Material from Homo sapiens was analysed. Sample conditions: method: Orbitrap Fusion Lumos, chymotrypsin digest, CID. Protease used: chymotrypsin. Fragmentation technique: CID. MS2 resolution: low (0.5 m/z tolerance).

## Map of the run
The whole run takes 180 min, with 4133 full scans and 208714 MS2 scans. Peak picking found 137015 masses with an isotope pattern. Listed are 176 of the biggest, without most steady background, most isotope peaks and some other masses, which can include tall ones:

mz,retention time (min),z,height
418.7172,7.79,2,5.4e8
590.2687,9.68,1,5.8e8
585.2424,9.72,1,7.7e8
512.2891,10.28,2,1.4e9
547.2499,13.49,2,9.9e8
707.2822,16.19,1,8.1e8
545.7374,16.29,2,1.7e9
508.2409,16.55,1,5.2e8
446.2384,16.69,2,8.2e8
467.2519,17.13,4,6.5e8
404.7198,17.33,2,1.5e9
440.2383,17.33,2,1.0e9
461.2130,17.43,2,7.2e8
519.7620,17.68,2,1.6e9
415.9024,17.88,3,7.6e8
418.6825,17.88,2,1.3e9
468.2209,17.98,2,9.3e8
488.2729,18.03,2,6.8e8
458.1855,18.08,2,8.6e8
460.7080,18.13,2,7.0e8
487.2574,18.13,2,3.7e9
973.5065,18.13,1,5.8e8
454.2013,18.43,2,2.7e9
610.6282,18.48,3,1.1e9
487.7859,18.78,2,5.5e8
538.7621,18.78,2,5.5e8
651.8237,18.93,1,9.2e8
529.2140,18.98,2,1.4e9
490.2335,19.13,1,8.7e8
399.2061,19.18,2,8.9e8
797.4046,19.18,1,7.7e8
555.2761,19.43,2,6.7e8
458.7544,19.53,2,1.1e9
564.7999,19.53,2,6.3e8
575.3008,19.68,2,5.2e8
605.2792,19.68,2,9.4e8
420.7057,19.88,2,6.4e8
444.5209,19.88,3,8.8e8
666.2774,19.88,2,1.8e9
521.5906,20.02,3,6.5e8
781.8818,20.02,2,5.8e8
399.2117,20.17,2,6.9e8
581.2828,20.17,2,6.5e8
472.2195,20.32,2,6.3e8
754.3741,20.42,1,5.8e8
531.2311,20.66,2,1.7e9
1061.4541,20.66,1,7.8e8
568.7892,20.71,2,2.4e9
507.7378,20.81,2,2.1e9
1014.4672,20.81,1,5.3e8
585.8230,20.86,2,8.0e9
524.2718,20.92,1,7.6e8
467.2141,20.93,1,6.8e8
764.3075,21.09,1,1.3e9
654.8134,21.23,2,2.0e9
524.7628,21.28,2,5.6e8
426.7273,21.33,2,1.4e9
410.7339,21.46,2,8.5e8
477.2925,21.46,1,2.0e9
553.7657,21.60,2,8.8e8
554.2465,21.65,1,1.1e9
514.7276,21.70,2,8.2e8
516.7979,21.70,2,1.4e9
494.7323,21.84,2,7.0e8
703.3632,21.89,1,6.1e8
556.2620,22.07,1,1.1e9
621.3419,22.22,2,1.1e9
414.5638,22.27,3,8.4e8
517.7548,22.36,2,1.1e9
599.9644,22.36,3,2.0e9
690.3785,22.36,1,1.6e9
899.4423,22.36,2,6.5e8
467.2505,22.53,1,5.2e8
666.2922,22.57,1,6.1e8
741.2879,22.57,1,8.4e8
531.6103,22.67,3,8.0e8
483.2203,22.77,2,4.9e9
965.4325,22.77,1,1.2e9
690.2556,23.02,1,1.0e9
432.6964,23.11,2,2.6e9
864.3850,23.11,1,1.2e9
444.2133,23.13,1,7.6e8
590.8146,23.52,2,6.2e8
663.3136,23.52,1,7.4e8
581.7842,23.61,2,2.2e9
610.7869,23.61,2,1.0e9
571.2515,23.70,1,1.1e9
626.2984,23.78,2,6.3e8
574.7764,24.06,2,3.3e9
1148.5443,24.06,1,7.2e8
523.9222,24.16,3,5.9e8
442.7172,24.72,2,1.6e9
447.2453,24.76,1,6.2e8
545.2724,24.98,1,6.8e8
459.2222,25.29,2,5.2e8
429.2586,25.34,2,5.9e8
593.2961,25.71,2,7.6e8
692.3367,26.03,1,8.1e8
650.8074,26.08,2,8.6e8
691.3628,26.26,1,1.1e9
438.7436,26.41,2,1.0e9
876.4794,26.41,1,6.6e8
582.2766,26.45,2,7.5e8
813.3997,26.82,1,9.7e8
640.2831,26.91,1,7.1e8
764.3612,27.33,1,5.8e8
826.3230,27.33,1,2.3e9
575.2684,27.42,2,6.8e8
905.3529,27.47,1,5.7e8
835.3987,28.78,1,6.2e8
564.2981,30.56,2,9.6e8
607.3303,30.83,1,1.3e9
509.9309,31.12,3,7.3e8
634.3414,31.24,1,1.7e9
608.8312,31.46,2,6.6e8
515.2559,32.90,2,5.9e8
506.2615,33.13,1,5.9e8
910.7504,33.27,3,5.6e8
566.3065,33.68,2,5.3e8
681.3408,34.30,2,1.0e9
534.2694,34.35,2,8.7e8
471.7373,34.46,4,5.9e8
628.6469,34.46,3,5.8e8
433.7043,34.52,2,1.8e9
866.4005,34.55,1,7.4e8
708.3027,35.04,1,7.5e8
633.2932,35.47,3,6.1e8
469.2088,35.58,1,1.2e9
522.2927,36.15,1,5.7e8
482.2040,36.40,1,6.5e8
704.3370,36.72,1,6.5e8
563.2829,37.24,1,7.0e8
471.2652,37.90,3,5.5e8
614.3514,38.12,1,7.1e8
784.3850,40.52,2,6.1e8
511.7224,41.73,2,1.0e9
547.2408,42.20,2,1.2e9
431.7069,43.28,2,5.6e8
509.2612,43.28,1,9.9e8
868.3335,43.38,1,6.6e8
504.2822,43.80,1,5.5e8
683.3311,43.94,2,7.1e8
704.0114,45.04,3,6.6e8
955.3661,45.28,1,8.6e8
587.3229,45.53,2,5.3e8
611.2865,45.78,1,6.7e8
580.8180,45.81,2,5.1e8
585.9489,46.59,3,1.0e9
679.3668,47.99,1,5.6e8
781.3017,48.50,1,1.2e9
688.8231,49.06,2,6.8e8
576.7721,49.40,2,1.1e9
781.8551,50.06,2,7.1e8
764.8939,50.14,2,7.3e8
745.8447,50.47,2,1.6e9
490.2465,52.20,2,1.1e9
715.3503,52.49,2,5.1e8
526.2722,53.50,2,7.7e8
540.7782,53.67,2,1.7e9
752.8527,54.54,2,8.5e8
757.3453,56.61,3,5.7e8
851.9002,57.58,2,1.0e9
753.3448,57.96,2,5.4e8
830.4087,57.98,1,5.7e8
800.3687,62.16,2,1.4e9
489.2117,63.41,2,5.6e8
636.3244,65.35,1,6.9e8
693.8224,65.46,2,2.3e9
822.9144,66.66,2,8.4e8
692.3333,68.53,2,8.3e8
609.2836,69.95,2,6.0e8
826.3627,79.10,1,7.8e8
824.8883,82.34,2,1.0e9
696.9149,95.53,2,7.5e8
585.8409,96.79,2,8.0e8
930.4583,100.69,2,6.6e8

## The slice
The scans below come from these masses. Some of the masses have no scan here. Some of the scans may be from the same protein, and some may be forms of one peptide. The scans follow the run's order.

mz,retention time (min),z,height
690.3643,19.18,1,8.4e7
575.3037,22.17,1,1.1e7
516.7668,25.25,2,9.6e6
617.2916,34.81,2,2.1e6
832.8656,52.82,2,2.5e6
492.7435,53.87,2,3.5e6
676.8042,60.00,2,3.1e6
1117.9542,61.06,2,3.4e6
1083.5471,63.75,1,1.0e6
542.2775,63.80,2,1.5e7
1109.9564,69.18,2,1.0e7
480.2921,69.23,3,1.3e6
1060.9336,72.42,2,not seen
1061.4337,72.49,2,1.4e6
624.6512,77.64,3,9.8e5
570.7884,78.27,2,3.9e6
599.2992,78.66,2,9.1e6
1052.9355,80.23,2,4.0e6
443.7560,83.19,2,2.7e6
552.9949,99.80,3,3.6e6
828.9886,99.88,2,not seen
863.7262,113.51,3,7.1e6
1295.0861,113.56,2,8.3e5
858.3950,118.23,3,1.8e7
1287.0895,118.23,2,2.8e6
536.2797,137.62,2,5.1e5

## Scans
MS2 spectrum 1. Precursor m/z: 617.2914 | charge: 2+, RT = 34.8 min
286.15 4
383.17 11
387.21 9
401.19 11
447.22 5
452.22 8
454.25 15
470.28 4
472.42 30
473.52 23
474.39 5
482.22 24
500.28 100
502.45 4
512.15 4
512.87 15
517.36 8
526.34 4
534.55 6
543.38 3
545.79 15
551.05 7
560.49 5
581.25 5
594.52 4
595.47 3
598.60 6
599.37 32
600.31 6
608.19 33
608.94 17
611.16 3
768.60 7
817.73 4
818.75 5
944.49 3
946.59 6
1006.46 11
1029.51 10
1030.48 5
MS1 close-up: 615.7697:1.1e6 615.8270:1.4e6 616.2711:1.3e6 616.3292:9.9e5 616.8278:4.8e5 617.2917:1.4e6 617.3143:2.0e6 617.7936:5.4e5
Suggested sequence: LNSDEEVNKW [fair]; or PAISPAYSNENA [speculative]
Annotated peaks under the best match:
286.15 4 unassigned
383.17 11 unassigned
387.21 9 unassigned
401.19 11 unassigned
447.22 5 y3
452.22 8 unassigned
454.25 15 unassigned
470.28 4 unassigned
472.42 30 unassigned
473.52 23 unassigned
474.39 5 unassigned
482.22 24 unassigned
500.28 100 unassigned
502.45 4 unassigned
512.15 4 unassigned
512.87 15 unassigned
517.36 8 unassigned
526.34 4 unassigned
534.55 6 unassigned
543.38 3 unassigned
545.79 15 unassigned
551.05 7 unassigned
560.49 5 unassigned
581.25 5 unassigned
594.52 4 unassigned
595.47 3 unassigned
598.60 6 unassigned
599.37 32 unassigned
600.31 6 unassigned
608.19 33 precursor-H2O++
608.94 17 unassigned
611.16 3 unassigned
768.60 7 unassigned
817.73 4 unassigned
818.75 5 unassigned
944.49 3 unassigned
946.59 6 unassigned
1006.46 11 y8
1029.51 10 b9
1030.48 5 b9 M+1

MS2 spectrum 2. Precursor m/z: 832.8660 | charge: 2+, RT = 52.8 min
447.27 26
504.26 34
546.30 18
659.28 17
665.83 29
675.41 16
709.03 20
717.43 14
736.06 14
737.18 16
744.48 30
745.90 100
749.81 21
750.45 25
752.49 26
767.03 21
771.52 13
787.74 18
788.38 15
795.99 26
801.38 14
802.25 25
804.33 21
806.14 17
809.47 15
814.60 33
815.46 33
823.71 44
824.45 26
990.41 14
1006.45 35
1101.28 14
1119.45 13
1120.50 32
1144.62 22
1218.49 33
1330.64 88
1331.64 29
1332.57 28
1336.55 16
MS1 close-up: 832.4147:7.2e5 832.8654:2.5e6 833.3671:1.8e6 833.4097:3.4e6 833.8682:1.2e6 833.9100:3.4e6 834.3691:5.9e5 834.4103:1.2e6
Suggested sequence: SSC[Carbamidomethyl]PLNSDEEVNKW [firm]
Annotated peaks:
447.27 26 y3
504.26 34 unassigned
546.30 18 y4
659.28 17 b6
665.83 29 y11++
675.41 16 y5
709.03 20 unassigned
717.43 14 unassigned
736.06 14 unassigned
737.18 16 unassigned
744.48 30 unassigned
745.90 100 y12++
749.81 21 unassigned
750.45 25 unassigned
752.49 26 unassigned
767.03 21 unassigned
771.52 13 unassigned
787.74 18 unassigned
788.38 15 unassigned
795.99 26 unassigned
801.38 14 unassigned
802.25 25 unassigned
804.33 21 y6
806.14 17 unassigned
809.47 15 unassigned
814.60 33 unassigned
815.46 33 unassigned
823.71 44 precursor-H2O++
824.45 26 unassigned
990.41 14 b9
1006.45 35 y8
1101.28 14 unassigned
1119.45 13 b10
1120.50 32 y9
1144.62 22 unassigned
1218.49 33 b11
1330.64 88 y11
1331.64 29 y11 M+1
1332.57 28 b12
1336.55 16 unassigned

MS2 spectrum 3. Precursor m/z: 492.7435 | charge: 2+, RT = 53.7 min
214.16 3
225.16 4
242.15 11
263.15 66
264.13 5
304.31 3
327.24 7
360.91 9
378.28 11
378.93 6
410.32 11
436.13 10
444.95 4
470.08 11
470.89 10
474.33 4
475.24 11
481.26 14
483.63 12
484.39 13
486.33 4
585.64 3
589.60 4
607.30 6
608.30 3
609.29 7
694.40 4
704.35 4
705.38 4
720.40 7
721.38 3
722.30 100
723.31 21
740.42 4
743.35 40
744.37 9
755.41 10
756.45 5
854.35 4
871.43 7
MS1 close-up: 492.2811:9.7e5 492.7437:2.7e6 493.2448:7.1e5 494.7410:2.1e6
Suggested sequence: IQDDHIPF [firm]
Annotated peaks:
214.16 3 a2
225.16 4 b2-NH3
242.15 11 b2
263.15 66 y2
264.13 5 unassigned
304.31 3 unassigned
327.24 7 unassigned
360.91 9 unassigned
378.28 11 unassigned
378.93 6 unassigned
410.32 11 b7++
436.13 10 y7++
444.95 4 unassigned
470.08 11 unassigned
470.89 10 unassigned
474.33 4 unassigned
475.24 11 unassigned
481.26 14 unassigned
483.63 12 precursor-H2O++
484.39 13 unassigned
486.33 4 unassigned
585.64 3 unassigned
589.60 4 unassigned
607.30 6 unassigned
608.30 3 unassigned
609.29 7 b5
694.40 4 a6
704.35 4 b6-H2O
705.38 4 unassigned
720.40 7 unassigned
721.38 3 unassigned
722.30 100 b6
723.31 21 b6 M+1
740.42 4 unassigned
743.35 40 y6
744.37 9 y6 M+1
755.41 10 unassigned
756.45 5 unassigned
854.35 4 y7-NH3
871.43 7 y7

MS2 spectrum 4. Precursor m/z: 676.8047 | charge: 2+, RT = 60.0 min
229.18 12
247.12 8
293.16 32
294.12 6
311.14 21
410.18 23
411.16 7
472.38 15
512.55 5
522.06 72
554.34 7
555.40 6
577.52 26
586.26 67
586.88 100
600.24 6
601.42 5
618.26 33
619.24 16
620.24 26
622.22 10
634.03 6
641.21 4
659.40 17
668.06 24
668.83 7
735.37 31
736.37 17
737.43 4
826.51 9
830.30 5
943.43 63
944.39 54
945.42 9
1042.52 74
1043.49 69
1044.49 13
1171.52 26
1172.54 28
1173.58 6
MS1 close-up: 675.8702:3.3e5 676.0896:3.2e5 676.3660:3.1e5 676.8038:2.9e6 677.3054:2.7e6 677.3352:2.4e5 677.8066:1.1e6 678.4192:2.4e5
Suggested sequence: HYDTTPDIVEY [firm]
Annotated peaks:
229.18 12 unassigned
247.12 8 unassigned
293.16 32 y2-H2O
294.12 6 unassigned
311.14 21 y2
410.18 23 y3
411.16 7 y3 M+1
472.38 15 b8++
512.55 5 unassigned
522.06 72 b9++
554.34 7 unassigned
555.40 6 unassigned
577.52 26 b10-H2O++
586.26 67 b10++
586.88 100 unassigned
600.24 6 b5-H2O
601.42 5 unassigned
618.26 33 b5
619.24 16 b5 M+1
620.24 26 y5-H2O
622.22 10 unassigned
634.03 6 unassigned
641.21 4 unassigned
659.40 17 unassigned
668.06 24 precursor-H2O++
668.83 7 unassigned
735.37 31 y6
736.37 17 y6 M+1
737.43 4 unassigned
826.51 9 unassigned
830.30 5 b7
943.43 63 b8
944.39 54 unassigned
945.42 9 unassigned
1042.52 74 b9
1043.49 69 unassigned
1044.49 13 unassigned
1171.52 26 b10
1172.54 28 unassigned
1173.58 6 unassigned

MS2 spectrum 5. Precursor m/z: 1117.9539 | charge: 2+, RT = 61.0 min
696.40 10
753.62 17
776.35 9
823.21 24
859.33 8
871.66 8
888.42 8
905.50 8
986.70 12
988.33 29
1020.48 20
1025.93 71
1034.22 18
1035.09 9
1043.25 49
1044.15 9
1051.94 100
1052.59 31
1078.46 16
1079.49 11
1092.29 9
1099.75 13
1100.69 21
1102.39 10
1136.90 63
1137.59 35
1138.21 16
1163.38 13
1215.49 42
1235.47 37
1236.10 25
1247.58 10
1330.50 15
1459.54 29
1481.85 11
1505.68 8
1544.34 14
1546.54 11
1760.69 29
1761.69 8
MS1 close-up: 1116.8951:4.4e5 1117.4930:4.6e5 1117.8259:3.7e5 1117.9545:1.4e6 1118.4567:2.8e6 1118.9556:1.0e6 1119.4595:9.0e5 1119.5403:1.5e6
Suggested sequence: HTM[Oxidation]DDNEENLDESTIDNLN [firm]
Annotated peaks:
696.40 10 unassigned
753.62 17 unassigned
776.35 9 y7
823.21 24 unassigned
859.33 8 b7
871.66 8 unassigned
888.42 8 y8-NH3
905.50 8 y8
986.70 12 unassigned
988.33 29 b8
1020.48 20 y9
1025.93 71 unassigned
1034.22 18 unassigned
1035.09 9 unassigned
1043.25 49 unassigned
1044.15 9 unassigned
1051.94 100 b18++
1052.59 31 unassigned
1078.46 16 unassigned
1079.49 11 unassigned
1092.29 9 unassigned
1099.75 13 unassigned
1100.69 21 unassigned
1102.39 10 b9
1136.90 63 unassigned
1137.59 35 unassigned
1138.21 16 unassigned
1163.38 13 unassigned
1215.49 42 b10
1235.47 37 unassigned
1236.10 25 unassigned
1247.58 10 y11
1330.50 15 b11
1459.54 29 b12
1481.85 11 unassigned
1505.68 8 y13
1544.34 14 unassigned
1546.54 11 b13
1760.69 29 b15
1761.69 8 b15 M+1

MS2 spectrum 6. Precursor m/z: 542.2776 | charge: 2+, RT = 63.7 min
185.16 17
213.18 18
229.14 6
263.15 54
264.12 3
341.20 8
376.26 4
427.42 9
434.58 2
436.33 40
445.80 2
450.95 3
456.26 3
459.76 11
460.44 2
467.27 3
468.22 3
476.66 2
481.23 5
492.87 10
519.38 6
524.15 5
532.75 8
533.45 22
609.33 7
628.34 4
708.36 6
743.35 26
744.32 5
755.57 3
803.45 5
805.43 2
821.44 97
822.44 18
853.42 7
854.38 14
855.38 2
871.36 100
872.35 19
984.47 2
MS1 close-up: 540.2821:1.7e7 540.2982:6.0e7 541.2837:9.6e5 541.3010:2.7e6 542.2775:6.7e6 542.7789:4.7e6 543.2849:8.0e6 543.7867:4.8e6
Compared with scan 3, the neutral mass is about 99.07 Da heavier. Recurring here: scan 3's y2, y6, y7 and y7++. Moved by the same mass, divided by the ion's charge: that scan's b2 to 341.20 (b3 here), b5 to 708.36 (b6 here), b6 to 821.44 (b7 here), b7++ to 459.76 (b8++ here).
Suggested sequence: VIQDDHIPF [firm]
Annotated peaks:
185.16 17 a2
213.18 18 b2
229.14 6 unassigned
263.15 54 y2
264.12 3 unassigned
341.20 8 b3
376.26 4 y3
427.42 9 y7-H2O++
434.58 2 unassigned
436.33 40 y7++
445.80 2 unassigned
450.95 3 unassigned
456.26 3 b4
459.76 11 b8++
460.44 2 unassigned
467.27 3 unassigned
468.22 3 unassigned
476.66 2 unassigned
481.23 5 unassigned
492.87 10 y8++
519.38 6 unassigned
524.15 5 unassigned
532.75 8 unassigned
533.45 22 precursor-H2O++
609.33 7 unassigned
628.34 4 y5
708.36 6 b6
743.35 26 y6
744.32 5 y6 M+1
755.57 3 unassigned
803.45 5 b7-H2O
805.43 2 unassigned
821.44 97 b7
822.44 18 b7 M+1
853.42 7 y7-H2O
854.38 14 y7-NH3
855.38 2 y7-NH3 M+1
871.36 100 y7
872.35 19 y7 M+1
984.47 2 y8

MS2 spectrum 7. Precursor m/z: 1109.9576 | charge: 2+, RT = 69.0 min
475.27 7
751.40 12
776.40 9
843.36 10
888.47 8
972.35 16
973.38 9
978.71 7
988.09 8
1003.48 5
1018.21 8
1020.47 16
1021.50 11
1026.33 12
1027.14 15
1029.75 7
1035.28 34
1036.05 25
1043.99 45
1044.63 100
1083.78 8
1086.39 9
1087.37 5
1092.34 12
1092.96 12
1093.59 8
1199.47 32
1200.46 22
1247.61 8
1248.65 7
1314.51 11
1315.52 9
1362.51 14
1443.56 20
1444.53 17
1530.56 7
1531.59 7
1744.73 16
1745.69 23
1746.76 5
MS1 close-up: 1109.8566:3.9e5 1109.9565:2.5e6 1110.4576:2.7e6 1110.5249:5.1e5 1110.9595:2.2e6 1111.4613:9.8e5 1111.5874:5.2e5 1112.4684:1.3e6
Against scan 5, the neutral mass is about 15.99 Da lighter. The peaks in common include that scan's y7, y9 and y11. Moved by the same mass: scan 5's b7 to 843.36, b8 to 972.35, b9 to 1086.39, b10 to 1199.47, b11 to 1314.51.
Suggested sequence: HTMDDNEENLDESTIDNLN [firm]
Annotated peaks:
475.27 7 y4
751.40 12 unassigned
776.40 9 y7
843.36 10 b7
888.47 8 y8-NH3
972.35 16 b8
973.38 9 b8 M+1
978.71 7 unassigned
988.09 8 unassigned
1003.48 5 y9-NH3
1018.21 8 unassigned
1020.47 16 y9
1021.50 11 y9 M+1
1026.33 12 unassigned
1027.14 15 unassigned
1029.75 7 unassigned
1035.28 34 unassigned
1036.05 25 unassigned
1043.99 45 b18++
1044.63 100 unassigned
1083.78 8 unassigned
1086.39 9 b9
1087.37 5 b9 M+1
1092.34 12 unassigned
1092.96 12 unassigned
1093.59 8 unassigned
1199.47 32 b10
1200.46 22 b10 M+1
1247.61 8 y11
1248.65 7 y11 M+1
1314.51 11 b11
1315.52 9 b11 M+1
1362.51 14 unassigned
1443.56 20 b12
1444.53 17 b12 M+1
1530.56 7 b13
1531.59 7 b13 M+1
1744.73 16 b15
1745.69 23 unassigned
1746.76 5 unassigned

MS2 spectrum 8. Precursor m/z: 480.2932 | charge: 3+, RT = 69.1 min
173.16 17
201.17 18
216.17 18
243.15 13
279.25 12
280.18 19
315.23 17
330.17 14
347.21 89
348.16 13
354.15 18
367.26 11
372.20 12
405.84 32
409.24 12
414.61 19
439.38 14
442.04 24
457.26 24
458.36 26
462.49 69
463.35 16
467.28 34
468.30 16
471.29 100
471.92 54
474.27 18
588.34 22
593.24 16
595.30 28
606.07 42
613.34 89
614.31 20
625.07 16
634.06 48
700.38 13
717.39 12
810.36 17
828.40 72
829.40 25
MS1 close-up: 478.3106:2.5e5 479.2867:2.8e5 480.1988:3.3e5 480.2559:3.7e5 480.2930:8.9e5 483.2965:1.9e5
Suggested sequence: DLNKIAKEIKLPG [fair]
Annotated peaks:
173.16 17 y2
201.17 18 a2
216.17 18 unassigned
243.15 13 unassigned
279.25 12 unassigned
280.18 19 unassigned
315.23 17 a3
330.17 14 unassigned
347.21 89 unassigned
348.16 13 unassigned
354.15 18 unassigned
367.26 11 unassigned
372.20 12 unassigned
405.84 32 unassigned
409.24 12 unassigned
414.61 19 unassigned
439.38 14 unassigned
442.04 24 unassigned
457.26 24 b8++
458.36 26 unassigned
462.49 69 unassigned
463.35 16 unassigned
467.28 34 unassigned
468.30 16 unassigned
471.29 100 b4
471.92 54 unassigned
474.27 18 unassigned
588.34 22 unassigned
593.24 16 unassigned
595.30 28 unassigned
606.07 42 y11++
613.34 89 unassigned
614.31 20 unassigned
625.07 16 b11-H2O++
634.06 48 b11++
700.38 13 unassigned
717.39 12 unassigned
810.36 17 unassigned
828.40 72 unassigned
829.40 25 unassigned

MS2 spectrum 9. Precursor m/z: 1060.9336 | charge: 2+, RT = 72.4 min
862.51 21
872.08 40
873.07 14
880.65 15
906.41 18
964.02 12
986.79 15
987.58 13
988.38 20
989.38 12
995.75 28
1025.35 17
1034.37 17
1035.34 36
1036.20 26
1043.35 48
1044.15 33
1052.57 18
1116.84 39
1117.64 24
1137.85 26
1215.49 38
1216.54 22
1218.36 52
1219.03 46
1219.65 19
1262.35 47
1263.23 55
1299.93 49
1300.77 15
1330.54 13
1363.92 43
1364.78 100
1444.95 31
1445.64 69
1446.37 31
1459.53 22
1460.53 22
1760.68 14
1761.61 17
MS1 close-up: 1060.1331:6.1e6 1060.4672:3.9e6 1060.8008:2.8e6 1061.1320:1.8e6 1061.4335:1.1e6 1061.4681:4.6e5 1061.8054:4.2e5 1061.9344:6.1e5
Relative to scan 5, this peptide measures about 114.04 Da lighter. Recurring here: scan 5's b8, b10, b11, b12 and b15. Shifted by that mass: that scan's y9 to 906.41 (y8 here).
Suggested sequence: HTM[Oxidation]DDNEENLDESTIDNL [good]
Annotated peaks:
862.51 21 unassigned
872.08 40 unassigned
873.07 14 unassigned
880.65 15 unassigned
906.41 18 y8
964.02 12 unassigned
986.79 15 unassigned
987.58 13 unassigned
988.38 20 b8
989.38 12 b8 M+1
995.75 28 unassigned
1025.35 17 unassigned
1034.37 17 unassigned
1035.34 36 unassigned
1036.20 26 unassigned
1043.35 48 unassigned
1044.15 33 unassigned
1052.57 18 unassigned
1116.84 39 unassigned
1117.64 24 unassigned
1137.85 26 unassigned
1215.49 38 b10
1216.54 22 b10 M+1
1218.36 52 unassigned
1219.03 46 unassigned
1219.65 19 unassigned
1262.35 47 y11
1263.23 55 unassigned
1299.93 49 unassigned
1300.77 15 unassigned
1330.54 13 b11
1363.92 43 unassigned
1364.78 100 unassigned
1444.95 31 unassigned
1445.64 69 unassigned
1446.37 31 unassigned
1459.53 22 b12
1460.53 22 b12 M+1
1760.68 14 b15
1761.61 17 b15 M+1

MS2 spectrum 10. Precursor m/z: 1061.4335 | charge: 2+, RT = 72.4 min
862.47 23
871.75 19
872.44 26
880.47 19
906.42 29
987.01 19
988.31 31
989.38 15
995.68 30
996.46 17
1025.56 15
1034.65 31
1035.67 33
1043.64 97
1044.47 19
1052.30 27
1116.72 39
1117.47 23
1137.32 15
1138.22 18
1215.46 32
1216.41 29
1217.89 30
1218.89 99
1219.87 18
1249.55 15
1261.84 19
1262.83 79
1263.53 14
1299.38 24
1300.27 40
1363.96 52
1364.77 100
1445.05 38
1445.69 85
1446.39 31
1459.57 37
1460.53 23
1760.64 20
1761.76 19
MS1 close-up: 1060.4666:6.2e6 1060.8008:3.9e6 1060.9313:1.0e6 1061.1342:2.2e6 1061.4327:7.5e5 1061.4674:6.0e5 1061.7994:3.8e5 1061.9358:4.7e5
Suggested sequence: HTM[Oxidation]DDNEENLDESTIDNL as its M+1 isotope [good]
Annotated peaks:
862.47 23 unassigned
871.75 19 unassigned
872.44 26 unassigned
880.47 19 unassigned
906.42 29 y8
987.01 19 unassigned
988.31 31 b8
989.38 15 b8 M+1
995.68 30 b17++
996.46 17 unassigned
1025.56 15 unassigned
1034.65 31 unassigned
1035.67 33 unassigned
1043.64 97 unassigned
1044.47 19 unassigned
1052.30 27 unassigned
1116.72 39 unassigned
1117.47 23 unassigned
1137.32 15 unassigned
1138.22 18 unassigned
1215.46 32 b10
1216.41 29 b10 M+1
1217.89 30 unassigned
1218.89 99 unassigned
1219.87 18 unassigned
1249.55 15 unassigned
1261.84 19 unassigned
1262.83 79 unassigned
1263.53 14 unassigned
1299.38 24 unassigned
1300.27 40 unassigned
1363.96 52 unassigned
1364.77 100 unassigned
1445.05 38 unassigned
1445.69 85 unassigned
1446.39 31 unassigned
1459.57 37 b12
1460.53 23 b12 M+1
1760.64 20 b15
1761.76 19 b15 M+1

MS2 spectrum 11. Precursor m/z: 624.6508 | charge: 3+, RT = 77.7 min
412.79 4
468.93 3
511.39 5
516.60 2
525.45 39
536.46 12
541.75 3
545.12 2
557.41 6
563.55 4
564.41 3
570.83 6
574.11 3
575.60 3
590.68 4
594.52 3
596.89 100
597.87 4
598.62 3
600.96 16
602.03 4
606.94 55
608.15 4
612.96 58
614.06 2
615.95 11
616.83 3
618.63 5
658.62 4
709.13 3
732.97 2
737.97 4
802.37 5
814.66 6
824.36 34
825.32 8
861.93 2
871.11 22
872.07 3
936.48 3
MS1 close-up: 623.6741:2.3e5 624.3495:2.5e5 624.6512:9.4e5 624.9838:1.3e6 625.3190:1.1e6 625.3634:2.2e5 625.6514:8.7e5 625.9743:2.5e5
Suggested sequence: no peptide assigned

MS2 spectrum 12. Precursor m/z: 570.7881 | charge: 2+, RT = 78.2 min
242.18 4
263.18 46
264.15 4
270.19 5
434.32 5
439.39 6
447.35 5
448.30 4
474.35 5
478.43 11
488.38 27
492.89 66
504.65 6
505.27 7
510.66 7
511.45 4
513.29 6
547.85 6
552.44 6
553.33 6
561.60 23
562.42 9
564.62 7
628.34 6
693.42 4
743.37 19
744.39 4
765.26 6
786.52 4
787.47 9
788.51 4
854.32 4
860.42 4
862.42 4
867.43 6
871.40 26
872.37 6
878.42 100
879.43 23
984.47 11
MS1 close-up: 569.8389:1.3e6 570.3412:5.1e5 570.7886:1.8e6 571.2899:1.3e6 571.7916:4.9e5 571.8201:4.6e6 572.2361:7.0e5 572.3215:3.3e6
Relative to scan 6, the neutral mass is about 57.02 Da heavier. Recurring here: scan 6's y2, y6, y7, y8 and y8++. Moved by the same mass, divided by the ion's charge: scan 6's b2 to 270.19 (b3 here), b6 to 765.26 (b7 here), b7 to 878.42 (b8 here), b8++ to 488.38 (b9++ here).
Suggested sequence: GVIQDDHIPF [firm]
Annotated peaks:
242.18 4 a3
263.18 46 y2
264.15 4 unassigned
270.19 5 b3
434.32 5 unassigned
439.39 6 unassigned
447.35 5 unassigned
448.30 4 unassigned
474.35 5 unassigned
478.43 11 unassigned
488.38 27 b9++
492.89 66 y8++
504.65 6 unassigned
505.27 7 unassigned
510.66 7 unassigned
511.45 4 unassigned
513.29 6 unassigned
547.85 6 unassigned
552.44 6 unassigned
553.33 6 unassigned
561.60 23 precursor-H2O++
562.42 9 unassigned
564.62 7 unassigned
628.34 6 unassigned
693.42 4 unassigned
743.37 19 y6
744.39 4 y6 M+1
765.26 6 b7
786.52 4 unassigned
787.47 9 unassigned
788.51 4 unassigned
854.32 4 y7-NH3
860.42 4 b8-H2O
862.42 4 unassigned
867.43 6 unassigned
871.40 26 y7
872.37 6 y7 M+1
878.42 100 b8
879.43 23 b8 M+1
984.47 11 y8

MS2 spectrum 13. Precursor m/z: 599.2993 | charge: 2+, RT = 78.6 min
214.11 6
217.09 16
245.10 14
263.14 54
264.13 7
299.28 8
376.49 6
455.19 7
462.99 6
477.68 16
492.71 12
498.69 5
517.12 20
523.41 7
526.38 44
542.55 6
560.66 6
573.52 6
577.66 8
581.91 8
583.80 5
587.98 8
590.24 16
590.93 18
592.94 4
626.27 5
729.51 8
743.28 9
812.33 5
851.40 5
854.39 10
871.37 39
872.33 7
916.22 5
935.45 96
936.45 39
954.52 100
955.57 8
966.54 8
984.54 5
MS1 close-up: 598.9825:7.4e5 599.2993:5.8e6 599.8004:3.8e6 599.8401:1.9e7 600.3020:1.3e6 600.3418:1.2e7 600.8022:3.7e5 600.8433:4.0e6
Relative to scan 12, this peptide measures about 57.02 Da heavier. Recurring here: scan 12's y2, y6, y7, y8 and y8++. Moved by the same mass: scan 12's b8 to 935.45 (b9 here).
Suggested sequence: GGVIQDDHIPF [firm]
Annotated peaks:
214.11 6 b3
217.09 16 unassigned
245.10 14 y2-H2O
263.14 54 y2
264.13 7 unassigned
299.28 8 a4
376.49 6 unassigned
455.19 7 b5
462.99 6 unassigned
477.68 16 unassigned
492.71 12 y8++
498.69 5 unassigned
517.12 20 unassigned
523.41 7 unassigned
526.38 44 unassigned
542.55 6 unassigned
560.66 6 unassigned
573.52 6 unassigned
577.66 8 unassigned
581.91 8 unassigned
583.80 5 unassigned
587.98 8 unassigned
590.24 16 precursor-H2O++
590.93 18 unassigned
592.94 4 unassigned
626.27 5 unassigned
729.51 8 unassigned
743.28 9 y6
812.33 5 unassigned
851.40 5 unassigned
854.39 10 y7-NH3
871.37 39 y7
872.33 7 y7 M+1
916.22 5 unassigned
935.45 96 b9
936.45 39 b9 M+1
954.52 100 unassigned
955.57 8 unassigned
966.54 8 y8-H2O
984.54 5 y8

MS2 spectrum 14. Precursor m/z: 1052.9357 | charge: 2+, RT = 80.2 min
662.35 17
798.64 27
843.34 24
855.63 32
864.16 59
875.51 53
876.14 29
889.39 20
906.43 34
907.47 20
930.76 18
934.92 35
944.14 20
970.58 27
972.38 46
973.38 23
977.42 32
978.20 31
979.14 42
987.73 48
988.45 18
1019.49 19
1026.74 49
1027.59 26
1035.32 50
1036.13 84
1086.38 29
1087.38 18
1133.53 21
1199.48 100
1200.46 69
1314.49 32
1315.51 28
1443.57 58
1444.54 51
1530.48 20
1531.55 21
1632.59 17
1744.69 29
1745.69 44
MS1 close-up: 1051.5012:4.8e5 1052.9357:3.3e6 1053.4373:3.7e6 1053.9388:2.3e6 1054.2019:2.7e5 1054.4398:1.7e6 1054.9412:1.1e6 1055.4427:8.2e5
Compared with scan 9, the neutral mass is about 16.00 Da lighter. Recurring here: that scan's y8. Shifted by that mass: scan 9's b8 to 972.38, b10 to 1199.48, b11 to 1314.49, b12 to 1443.57, b15 to 1744.69.
Suggested sequence: HTMDDNEENLDESTIDNL [firm]
Annotated peaks:
662.35 17 y6
798.64 27 unassigned
843.34 24 b7
855.63 32 unassigned
864.16 59 unassigned
875.51 53 unassigned
876.14 29 unassigned
889.39 20 y8-NH3
906.43 34 y8
907.47 20 y8 M+1
930.76 18 unassigned
934.92 35 unassigned
944.14 20 unassigned
970.58 27 unassigned
972.38 46 b8
973.38 23 b8 M+1
977.42 32 unassigned
978.20 31 unassigned
979.14 42 unassigned
987.73 48 unassigned
988.45 18 unassigned
1019.49 19 y9
1026.74 49 unassigned
1027.59 26 unassigned
1035.32 50 unassigned
1036.13 84 unassigned
1086.38 29 b9
1087.38 18 b9 M+1
1133.53 21 y10
1199.48 100 b10
1200.46 69 b10 M+1
1314.49 32 b11
1315.51 28 b11 M+1
1443.57 58 b12
1444.54 51 b12 M+1
1530.48 20 b13
1531.55 21 b13 M+1
1632.59 17 unassigned
1744.69 29 b15
1745.69 44 unassigned

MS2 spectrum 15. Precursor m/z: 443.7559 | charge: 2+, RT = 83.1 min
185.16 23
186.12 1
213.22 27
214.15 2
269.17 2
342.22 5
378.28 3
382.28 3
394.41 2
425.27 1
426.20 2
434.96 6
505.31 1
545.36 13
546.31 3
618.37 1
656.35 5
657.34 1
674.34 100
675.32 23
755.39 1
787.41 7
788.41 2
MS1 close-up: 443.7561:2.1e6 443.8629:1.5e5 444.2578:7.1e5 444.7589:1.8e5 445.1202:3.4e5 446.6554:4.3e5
Suggested sequence: VLEYLHL [firm]
Annotated peaks:
185.16 23 a2
186.12 1 unassigned
213.22 27 b2
214.15 2 unassigned
269.17 2 y2
342.22 5 b3
378.28 3 b6++
382.28 3 y3
394.41 2 y6++
425.27 1 unassigned
426.20 2 unassigned
434.96 6 precursor-H2O++
505.31 1 b4
545.36 13 y4
546.31 3 y4 M+1
618.37 1 b5
656.35 5 y5-H2O
657.34 1 y5-H2O M+1
674.34 100 y5
675.32 23 y5 M+1
755.39 1 b6
787.41 7 y6
788.41 2 y6 M+1

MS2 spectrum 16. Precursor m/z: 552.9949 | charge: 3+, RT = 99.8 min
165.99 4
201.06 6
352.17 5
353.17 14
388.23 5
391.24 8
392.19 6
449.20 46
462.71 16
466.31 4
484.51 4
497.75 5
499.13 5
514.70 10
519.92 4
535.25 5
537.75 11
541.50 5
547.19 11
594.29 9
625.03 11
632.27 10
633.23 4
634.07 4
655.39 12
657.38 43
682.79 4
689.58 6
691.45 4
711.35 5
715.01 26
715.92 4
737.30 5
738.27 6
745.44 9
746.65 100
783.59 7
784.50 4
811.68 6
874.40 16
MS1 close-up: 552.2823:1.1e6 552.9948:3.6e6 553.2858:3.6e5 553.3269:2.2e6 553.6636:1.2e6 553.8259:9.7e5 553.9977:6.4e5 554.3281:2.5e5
Suggested sequence: DLNKIAKEIKLPGAF [firm]
Annotated peaks:
165.99 4 y1
201.06 6 a2
352.17 5 unassigned
353.17 14 unassigned
388.23 5 unassigned
391.24 8 y4
392.19 6 unassigned
449.20 46 unassigned
462.71 16 unassigned
466.31 4 unassigned
484.51 4 unassigned
497.75 5 unassigned
499.13 5 unassigned
514.70 10 y14+++
519.92 4 unassigned
535.25 5 unassigned
537.75 11 y10++
541.50 5 unassigned
547.19 11 precursor-H2O+++
594.29 9 y11++
625.03 11 b11-H2O++
632.27 10 y6
633.23 4 y6 M+1
634.07 4 b11++
655.39 12 b6
657.38 43 unassigned
682.79 4 unassigned
689.58 6 unassigned
691.45 4 unassigned
711.35 5 unassigned
715.01 26 y13++
715.92 4 unassigned
737.30 5 unassigned
738.27 6 unassigned
745.44 9 y7
746.65 100 b14++
783.59 7 b7
784.50 4 b7 M+1
811.68 6 unassigned
874.40 16 y8

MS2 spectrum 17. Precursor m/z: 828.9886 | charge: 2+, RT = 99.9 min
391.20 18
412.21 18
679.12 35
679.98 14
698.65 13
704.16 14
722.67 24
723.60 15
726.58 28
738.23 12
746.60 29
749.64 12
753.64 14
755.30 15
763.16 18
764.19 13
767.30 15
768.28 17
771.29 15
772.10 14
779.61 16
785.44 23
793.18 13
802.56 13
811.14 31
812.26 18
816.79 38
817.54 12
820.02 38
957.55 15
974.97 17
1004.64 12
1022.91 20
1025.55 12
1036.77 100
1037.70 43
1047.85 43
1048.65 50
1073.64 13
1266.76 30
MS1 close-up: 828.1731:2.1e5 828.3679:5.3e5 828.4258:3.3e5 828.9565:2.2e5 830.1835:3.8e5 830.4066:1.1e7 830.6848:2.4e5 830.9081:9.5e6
Suggested sequence: DLNKIAKEIKLPGAF [good]
Annotated peaks:
391.20 18 y4
412.21 18 unassigned
679.12 35 unassigned
679.98 14 unassigned
698.65 13 unassigned
704.16 14 unassigned
722.67 24 unassigned
723.60 15 unassigned
726.58 28 unassigned
738.23 12 unassigned
746.60 29 b14++
749.64 12 unassigned
753.64 14 unassigned
755.30 15 unassigned
763.16 18 unassigned
764.19 13 unassigned
767.30 15 unassigned
768.28 17 unassigned
771.29 15 unassigned
772.10 14 unassigned
779.61 16 unassigned
785.44 23 unassigned
793.18 13 unassigned
802.56 13 unassigned
811.14 31 unassigned
812.26 18 unassigned
816.79 38 unassigned
817.54 12 unassigned
820.02 38 precursor-H2O++
957.55 15 unassigned
974.97 17 unassigned
1004.64 12 unassigned
1022.91 20 unassigned
1025.55 12 b9
1036.77 100 unassigned
1037.70 43 unassigned
1047.85 43 unassigned
1048.65 50 unassigned
1073.64 13 y10
1266.76 30 b11

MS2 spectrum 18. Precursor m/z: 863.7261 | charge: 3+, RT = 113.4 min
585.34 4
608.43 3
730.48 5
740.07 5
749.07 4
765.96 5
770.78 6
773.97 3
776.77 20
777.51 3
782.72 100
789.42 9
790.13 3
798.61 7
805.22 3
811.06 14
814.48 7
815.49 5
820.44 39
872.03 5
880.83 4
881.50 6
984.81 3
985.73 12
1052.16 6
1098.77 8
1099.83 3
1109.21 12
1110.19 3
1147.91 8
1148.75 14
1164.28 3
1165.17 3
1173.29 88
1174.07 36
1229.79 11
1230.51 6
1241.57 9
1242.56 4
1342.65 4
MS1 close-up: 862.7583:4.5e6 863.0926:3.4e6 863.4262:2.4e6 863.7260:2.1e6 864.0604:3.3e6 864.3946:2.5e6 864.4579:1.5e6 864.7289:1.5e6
Suggested sequence: HTM[Oxidation]DDNEENLDESTIDNLNKIL [good]
Annotated peaks:
585.34 4 unassigned
608.43 3 b10++
730.48 5 unassigned
740.07 5 unassigned
749.07 4 unassigned
765.96 5 unassigned
770.78 6 unassigned
773.97 3 b13++
776.77 20 b20-NH3+++ or b20-H2O+++
777.51 3 unassigned
782.72 100 b20+++
789.42 9 unassigned
790.13 3 unassigned
798.61 7 unassigned
805.22 3 unassigned
811.06 14 unassigned
814.48 7 unassigned
815.49 5 unassigned
820.44 39 b21+++
872.03 5 unassigned
880.83 4 b15++
881.50 6 unassigned
984.81 3 unassigned
985.73 12 unassigned
1052.16 6 b18++
1098.77 8 unassigned
1099.83 3 unassigned
1109.21 12 b19++
1110.19 3 unassigned
1147.91 8 unassigned
1148.75 14 unassigned
1164.28 3 unassigned
1165.17 3 unassigned
1173.29 88 b20++
1174.07 36 unassigned
1229.79 11 b21++
1230.51 6 unassigned
1241.57 9 y11-H2O
1242.56 4 y11-H2O M+1
1342.65 4 unassigned

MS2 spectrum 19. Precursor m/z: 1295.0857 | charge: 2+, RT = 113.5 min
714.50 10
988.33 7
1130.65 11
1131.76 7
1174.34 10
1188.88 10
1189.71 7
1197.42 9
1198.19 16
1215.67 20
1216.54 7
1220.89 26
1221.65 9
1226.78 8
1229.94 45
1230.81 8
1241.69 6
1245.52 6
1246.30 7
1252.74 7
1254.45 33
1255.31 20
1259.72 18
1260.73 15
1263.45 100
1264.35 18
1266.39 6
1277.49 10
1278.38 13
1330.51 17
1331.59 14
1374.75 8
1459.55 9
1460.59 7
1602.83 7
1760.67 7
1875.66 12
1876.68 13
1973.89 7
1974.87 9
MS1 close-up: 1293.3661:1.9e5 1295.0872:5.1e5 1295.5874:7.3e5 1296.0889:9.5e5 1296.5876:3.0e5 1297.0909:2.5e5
Compared with scan 5, the neutral mass is about 354.26 Da heavier. Recurring here: that scan's b8, b10, b11, b12 and b15. Shifted by that mass: that scan's y7 to 1130.65 (y10 here), y8 to 1259.72 (y11 here), y9 to 1374.75 (y12 here).
Suggested sequence: HTM[Oxidation]DDNEENLDESTIDNLNKIL [good]
Annotated peaks:
714.50 10 y6
988.33 7 b8
1130.65 11 y10
1131.76 7 y10 M+1
1174.34 10 unassigned
1188.88 10 unassigned
1189.71 7 unassigned
1197.42 9 b10-H2O
1198.19 16 unassigned
1215.67 20 b10
1216.54 7 b10 M+1
1220.89 26 unassigned
1221.65 9 unassigned
1226.78 8 y21++
1229.94 45 b21++
1230.81 8 unassigned
1241.69 6 y11-H2O
1245.52 6 unassigned
1246.30 7 unassigned
1252.74 7 unassigned
1254.45 33 unassigned
1255.31 20 unassigned
1259.72 18 y11
1260.73 15 y11 M+1
1263.45 100 unassigned
1264.35 18 unassigned
1266.39 6 unassigned
1277.49 10 unassigned
1278.38 13 unassigned
1330.51 17 b11
1331.59 14 b11 M+1
1374.75 8 y12
1459.55 9 b12
1460.59 7 b12 M+1
1602.83 7 unassigned
1760.67 7 b15
1875.66 12 b16
1876.68 13 b16 M+1
1973.89 7 y17
1974.87 9 y17 M+1

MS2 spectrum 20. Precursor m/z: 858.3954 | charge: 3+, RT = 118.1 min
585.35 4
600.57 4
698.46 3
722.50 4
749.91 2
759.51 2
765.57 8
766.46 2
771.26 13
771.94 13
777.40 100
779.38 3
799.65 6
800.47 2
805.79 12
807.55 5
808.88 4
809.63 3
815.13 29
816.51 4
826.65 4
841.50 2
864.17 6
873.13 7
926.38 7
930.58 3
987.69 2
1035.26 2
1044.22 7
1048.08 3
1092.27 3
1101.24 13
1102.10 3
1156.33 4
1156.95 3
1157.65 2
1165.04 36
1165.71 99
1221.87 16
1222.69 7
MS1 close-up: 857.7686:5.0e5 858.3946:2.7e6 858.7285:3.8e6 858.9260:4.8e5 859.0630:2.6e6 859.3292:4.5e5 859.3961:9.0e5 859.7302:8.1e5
Against scan 18, the neutral mass is about 15.99 Da lighter. Shifted by that mass, divided by the ion's charge: that scan's b13++ to 765.57, b19++ to 1101.24, b20++ to 1165.04, b20+++ to 777.40, b21++ to 1221.87.
Suggested sequence: HTMDDNEENLDESTIDNLNKIL [firm]
Annotated peaks:
585.35 4 unassigned
600.57 4 unassigned
698.46 3 unassigned
722.50 4 b12++
749.91 2 unassigned
759.51 2 unassigned
765.57 8 b13++
766.46 2 unassigned
771.26 13 b20-H2O+++
771.94 13 unassigned
777.40 100 b20+++
779.38 3 unassigned
799.65 6 unassigned
800.47 2 unassigned
805.79 12 unassigned
807.55 5 unassigned
808.88 4 unassigned
809.63 3 unassigned
815.13 29 b21+++ or a7
816.51 4 b14++
826.65 4 unassigned
841.50 2 unassigned
864.17 6 unassigned
873.13 7 unassigned
926.38 7 unassigned
930.58 3 unassigned
987.69 2 unassigned
1035.26 2 unassigned
1044.22 7 unassigned
1048.08 3 unassigned
1092.27 3 unassigned
1101.24 13 b19++
1102.10 3 unassigned
1156.33 4 unassigned
1156.95 3 unassigned
1157.65 2 unassigned
1165.04 36 b20++
1165.71 99 unassigned
1221.87 16 b21++
1222.69 7 unassigned

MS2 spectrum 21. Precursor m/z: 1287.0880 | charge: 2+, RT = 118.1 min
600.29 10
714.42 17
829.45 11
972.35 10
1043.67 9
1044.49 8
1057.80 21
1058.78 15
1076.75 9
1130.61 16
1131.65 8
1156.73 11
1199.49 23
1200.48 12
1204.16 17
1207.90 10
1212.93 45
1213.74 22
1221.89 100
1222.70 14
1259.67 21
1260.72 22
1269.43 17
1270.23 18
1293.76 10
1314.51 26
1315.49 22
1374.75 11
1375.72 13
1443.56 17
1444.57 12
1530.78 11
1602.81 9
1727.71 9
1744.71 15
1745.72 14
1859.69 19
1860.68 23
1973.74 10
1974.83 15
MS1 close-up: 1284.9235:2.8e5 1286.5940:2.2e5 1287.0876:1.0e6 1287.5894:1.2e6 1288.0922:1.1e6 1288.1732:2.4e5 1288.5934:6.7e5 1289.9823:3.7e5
Compared with scan 19, the neutral mass is about 16.00 Da lighter. The peaks in common include scan 19's y6, y10, y11 and y12. Moved by the same mass: scan 19's b8 to 972.35, b10 to 1199.49, b11 to 1314.51, b12 to 1443.56, b15 to 1744.71.
Suggested sequence: HTMDDNEENLDESTIDNLNKIL [firm]
Annotated peaks:
600.29 10 b5 or y5
714.42 17 y6
829.45 11 y7
972.35 10 b8
1043.67 9 y9
1044.49 8 unassigned
1057.80 21 unassigned
1058.78 15 unassigned
1076.75 9 unassigned
1130.61 16 y10
1131.65 8 y10 M+1
1156.73 11 unassigned
1199.49 23 b10
1200.48 12 b10 M+1
1204.16 17 unassigned
1207.90 10 unassigned
1212.93 45 b21-H2O++ or b21-NH3++
1213.74 22 unassigned
1221.89 100 b21++
1222.70 14 unassigned
1259.67 21 y11
1260.72 22 unassigned
1269.43 17 unassigned
1270.23 18 unassigned
1293.76 10 unassigned
1314.51 26 b11
1315.49 22 b11 M+1
1374.75 11 y12
1375.72 13 unassigned
1443.56 17 b12
1444.57 12 b12 M+1
1530.78 11 unassigned
1602.81 9 unassigned
1727.71 9 b15-NH3
1744.71 15 b15
1745.72 14 b15 M+1
1859.69 19 b16
1860.68 23 b16 M+1
1973.74 10 b17
1974.83 15 b17 M+1

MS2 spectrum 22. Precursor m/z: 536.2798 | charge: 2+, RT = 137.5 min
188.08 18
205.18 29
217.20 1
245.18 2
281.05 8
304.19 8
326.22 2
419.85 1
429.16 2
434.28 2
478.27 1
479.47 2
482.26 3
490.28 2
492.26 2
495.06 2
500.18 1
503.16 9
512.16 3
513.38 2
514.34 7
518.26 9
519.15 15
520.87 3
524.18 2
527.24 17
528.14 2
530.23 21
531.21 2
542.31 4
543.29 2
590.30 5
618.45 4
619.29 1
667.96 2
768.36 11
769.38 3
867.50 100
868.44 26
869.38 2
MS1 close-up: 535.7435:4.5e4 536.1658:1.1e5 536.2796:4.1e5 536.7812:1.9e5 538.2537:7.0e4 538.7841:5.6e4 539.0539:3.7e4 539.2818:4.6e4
Suggested sequence: IPSPFPEVW [good]
Annotated peaks:
188.08 18 y1-NH3
205.18 29 y1
217.20 1 unassigned
245.18 2 unassigned
281.05 8 unassigned
304.19 8 y2
326.22 2 unassigned
419.85 1 unassigned
429.16 2 unassigned
434.28 2 unassigned
478.27 1 unassigned
479.47 2 unassigned
482.26 3 unassigned
490.28 2 unassigned
492.26 2 unassigned
495.06 2 unassigned
500.18 1 unassigned
503.16 9 unassigned
512.16 3 unassigned
513.38 2 unassigned
514.34 7 a5
518.26 9 unassigned
519.15 15 unassigned
520.87 3 unassigned
524.18 2 unassigned
527.24 17 precursor-H2O++
528.14 2 unassigned
530.23 21 y4
531.21 2 y4 M+1
542.31 4 b5
543.29 2 b5 M+1
590.30 5 unassigned
618.45 4 unassigned
619.29 1 unassigned
667.96 2 unassigned
768.36 11 b7
769.38 3 b7 M+1
867.50 100 b8
868.44 26 b8 M+1
869.38 2 unassigned

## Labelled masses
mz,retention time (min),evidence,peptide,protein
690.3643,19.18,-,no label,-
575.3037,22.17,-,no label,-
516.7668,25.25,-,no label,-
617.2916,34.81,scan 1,LNSDEEVNKW (uncertain),"C11orf54, if the peptide is right"
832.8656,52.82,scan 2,SSC[Carbamidomethyl]PLNSDEEVNKW,C11orf54
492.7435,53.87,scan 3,IQDDHIPF,QPCT
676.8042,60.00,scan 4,HYDTTPDIVEY,C11orf54
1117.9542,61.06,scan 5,HTM[Oxidation]DDNEENLDESTIDNLN,QPCT
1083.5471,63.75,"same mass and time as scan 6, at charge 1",VIQDDHIPF,QPCT
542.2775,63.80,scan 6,VIQDDHIPF,QPCT
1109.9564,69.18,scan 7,HTMDDNEENLDESTIDNLN,QPCT
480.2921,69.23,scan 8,DLNKIAKEIKLPG (uncertain),"C11orf54, if the peptide is right"
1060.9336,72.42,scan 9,HTM[Oxidation]DDNEENLDESTIDNL,QPCT
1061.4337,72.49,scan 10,HTM[Oxidation]DDNEENLDESTIDNL as its M+1 isotope,QPCT
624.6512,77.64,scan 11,no label,-
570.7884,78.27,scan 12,GVIQDDHIPF,QPCT
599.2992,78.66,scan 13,GGVIQDDHIPF,QPCT
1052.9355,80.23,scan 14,HTMDDNEENLDESTIDNL,QPCT
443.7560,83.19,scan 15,VLEYLHL,QPCT
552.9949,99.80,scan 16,DLNKIAKEIKLPGAF,C11orf54
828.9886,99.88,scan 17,DLNKIAKEIKLPGAF,C11orf54
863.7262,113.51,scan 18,HTM[Oxidation]DDNEENLDESTIDNLNKIL,QPCT
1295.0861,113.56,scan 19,HTM[Oxidation]DDNEENLDESTIDNLNKIL,QPCT
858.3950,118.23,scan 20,HTMDDNEENLDESTIDNLNKIL,QPCT
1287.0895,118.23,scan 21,HTMDDNEENLDESTIDNLNKIL,QPCT
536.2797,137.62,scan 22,IPSPFPEVW,QPCT

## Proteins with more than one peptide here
- Scans 2, 4, 16 and 17: 3 peptides of Ester hydrolase C11orf54 (C11orf54, Q9H0W9). These scans cover residues 79-93, 224-237 and 280-290 of its 315 residues. Scans 1 and 8 may belong here too.
- Scans 3, 5, 6, 7, 9, 10, 12, 13, 14, 15, 18, 19, 20, 21 and 22: 9 peptides of Glutaminyl-peptide cyclotransferase (QPCT, Q16769). These scans cover residues 300-310, 321-351 and 355-361 of its 361 residues.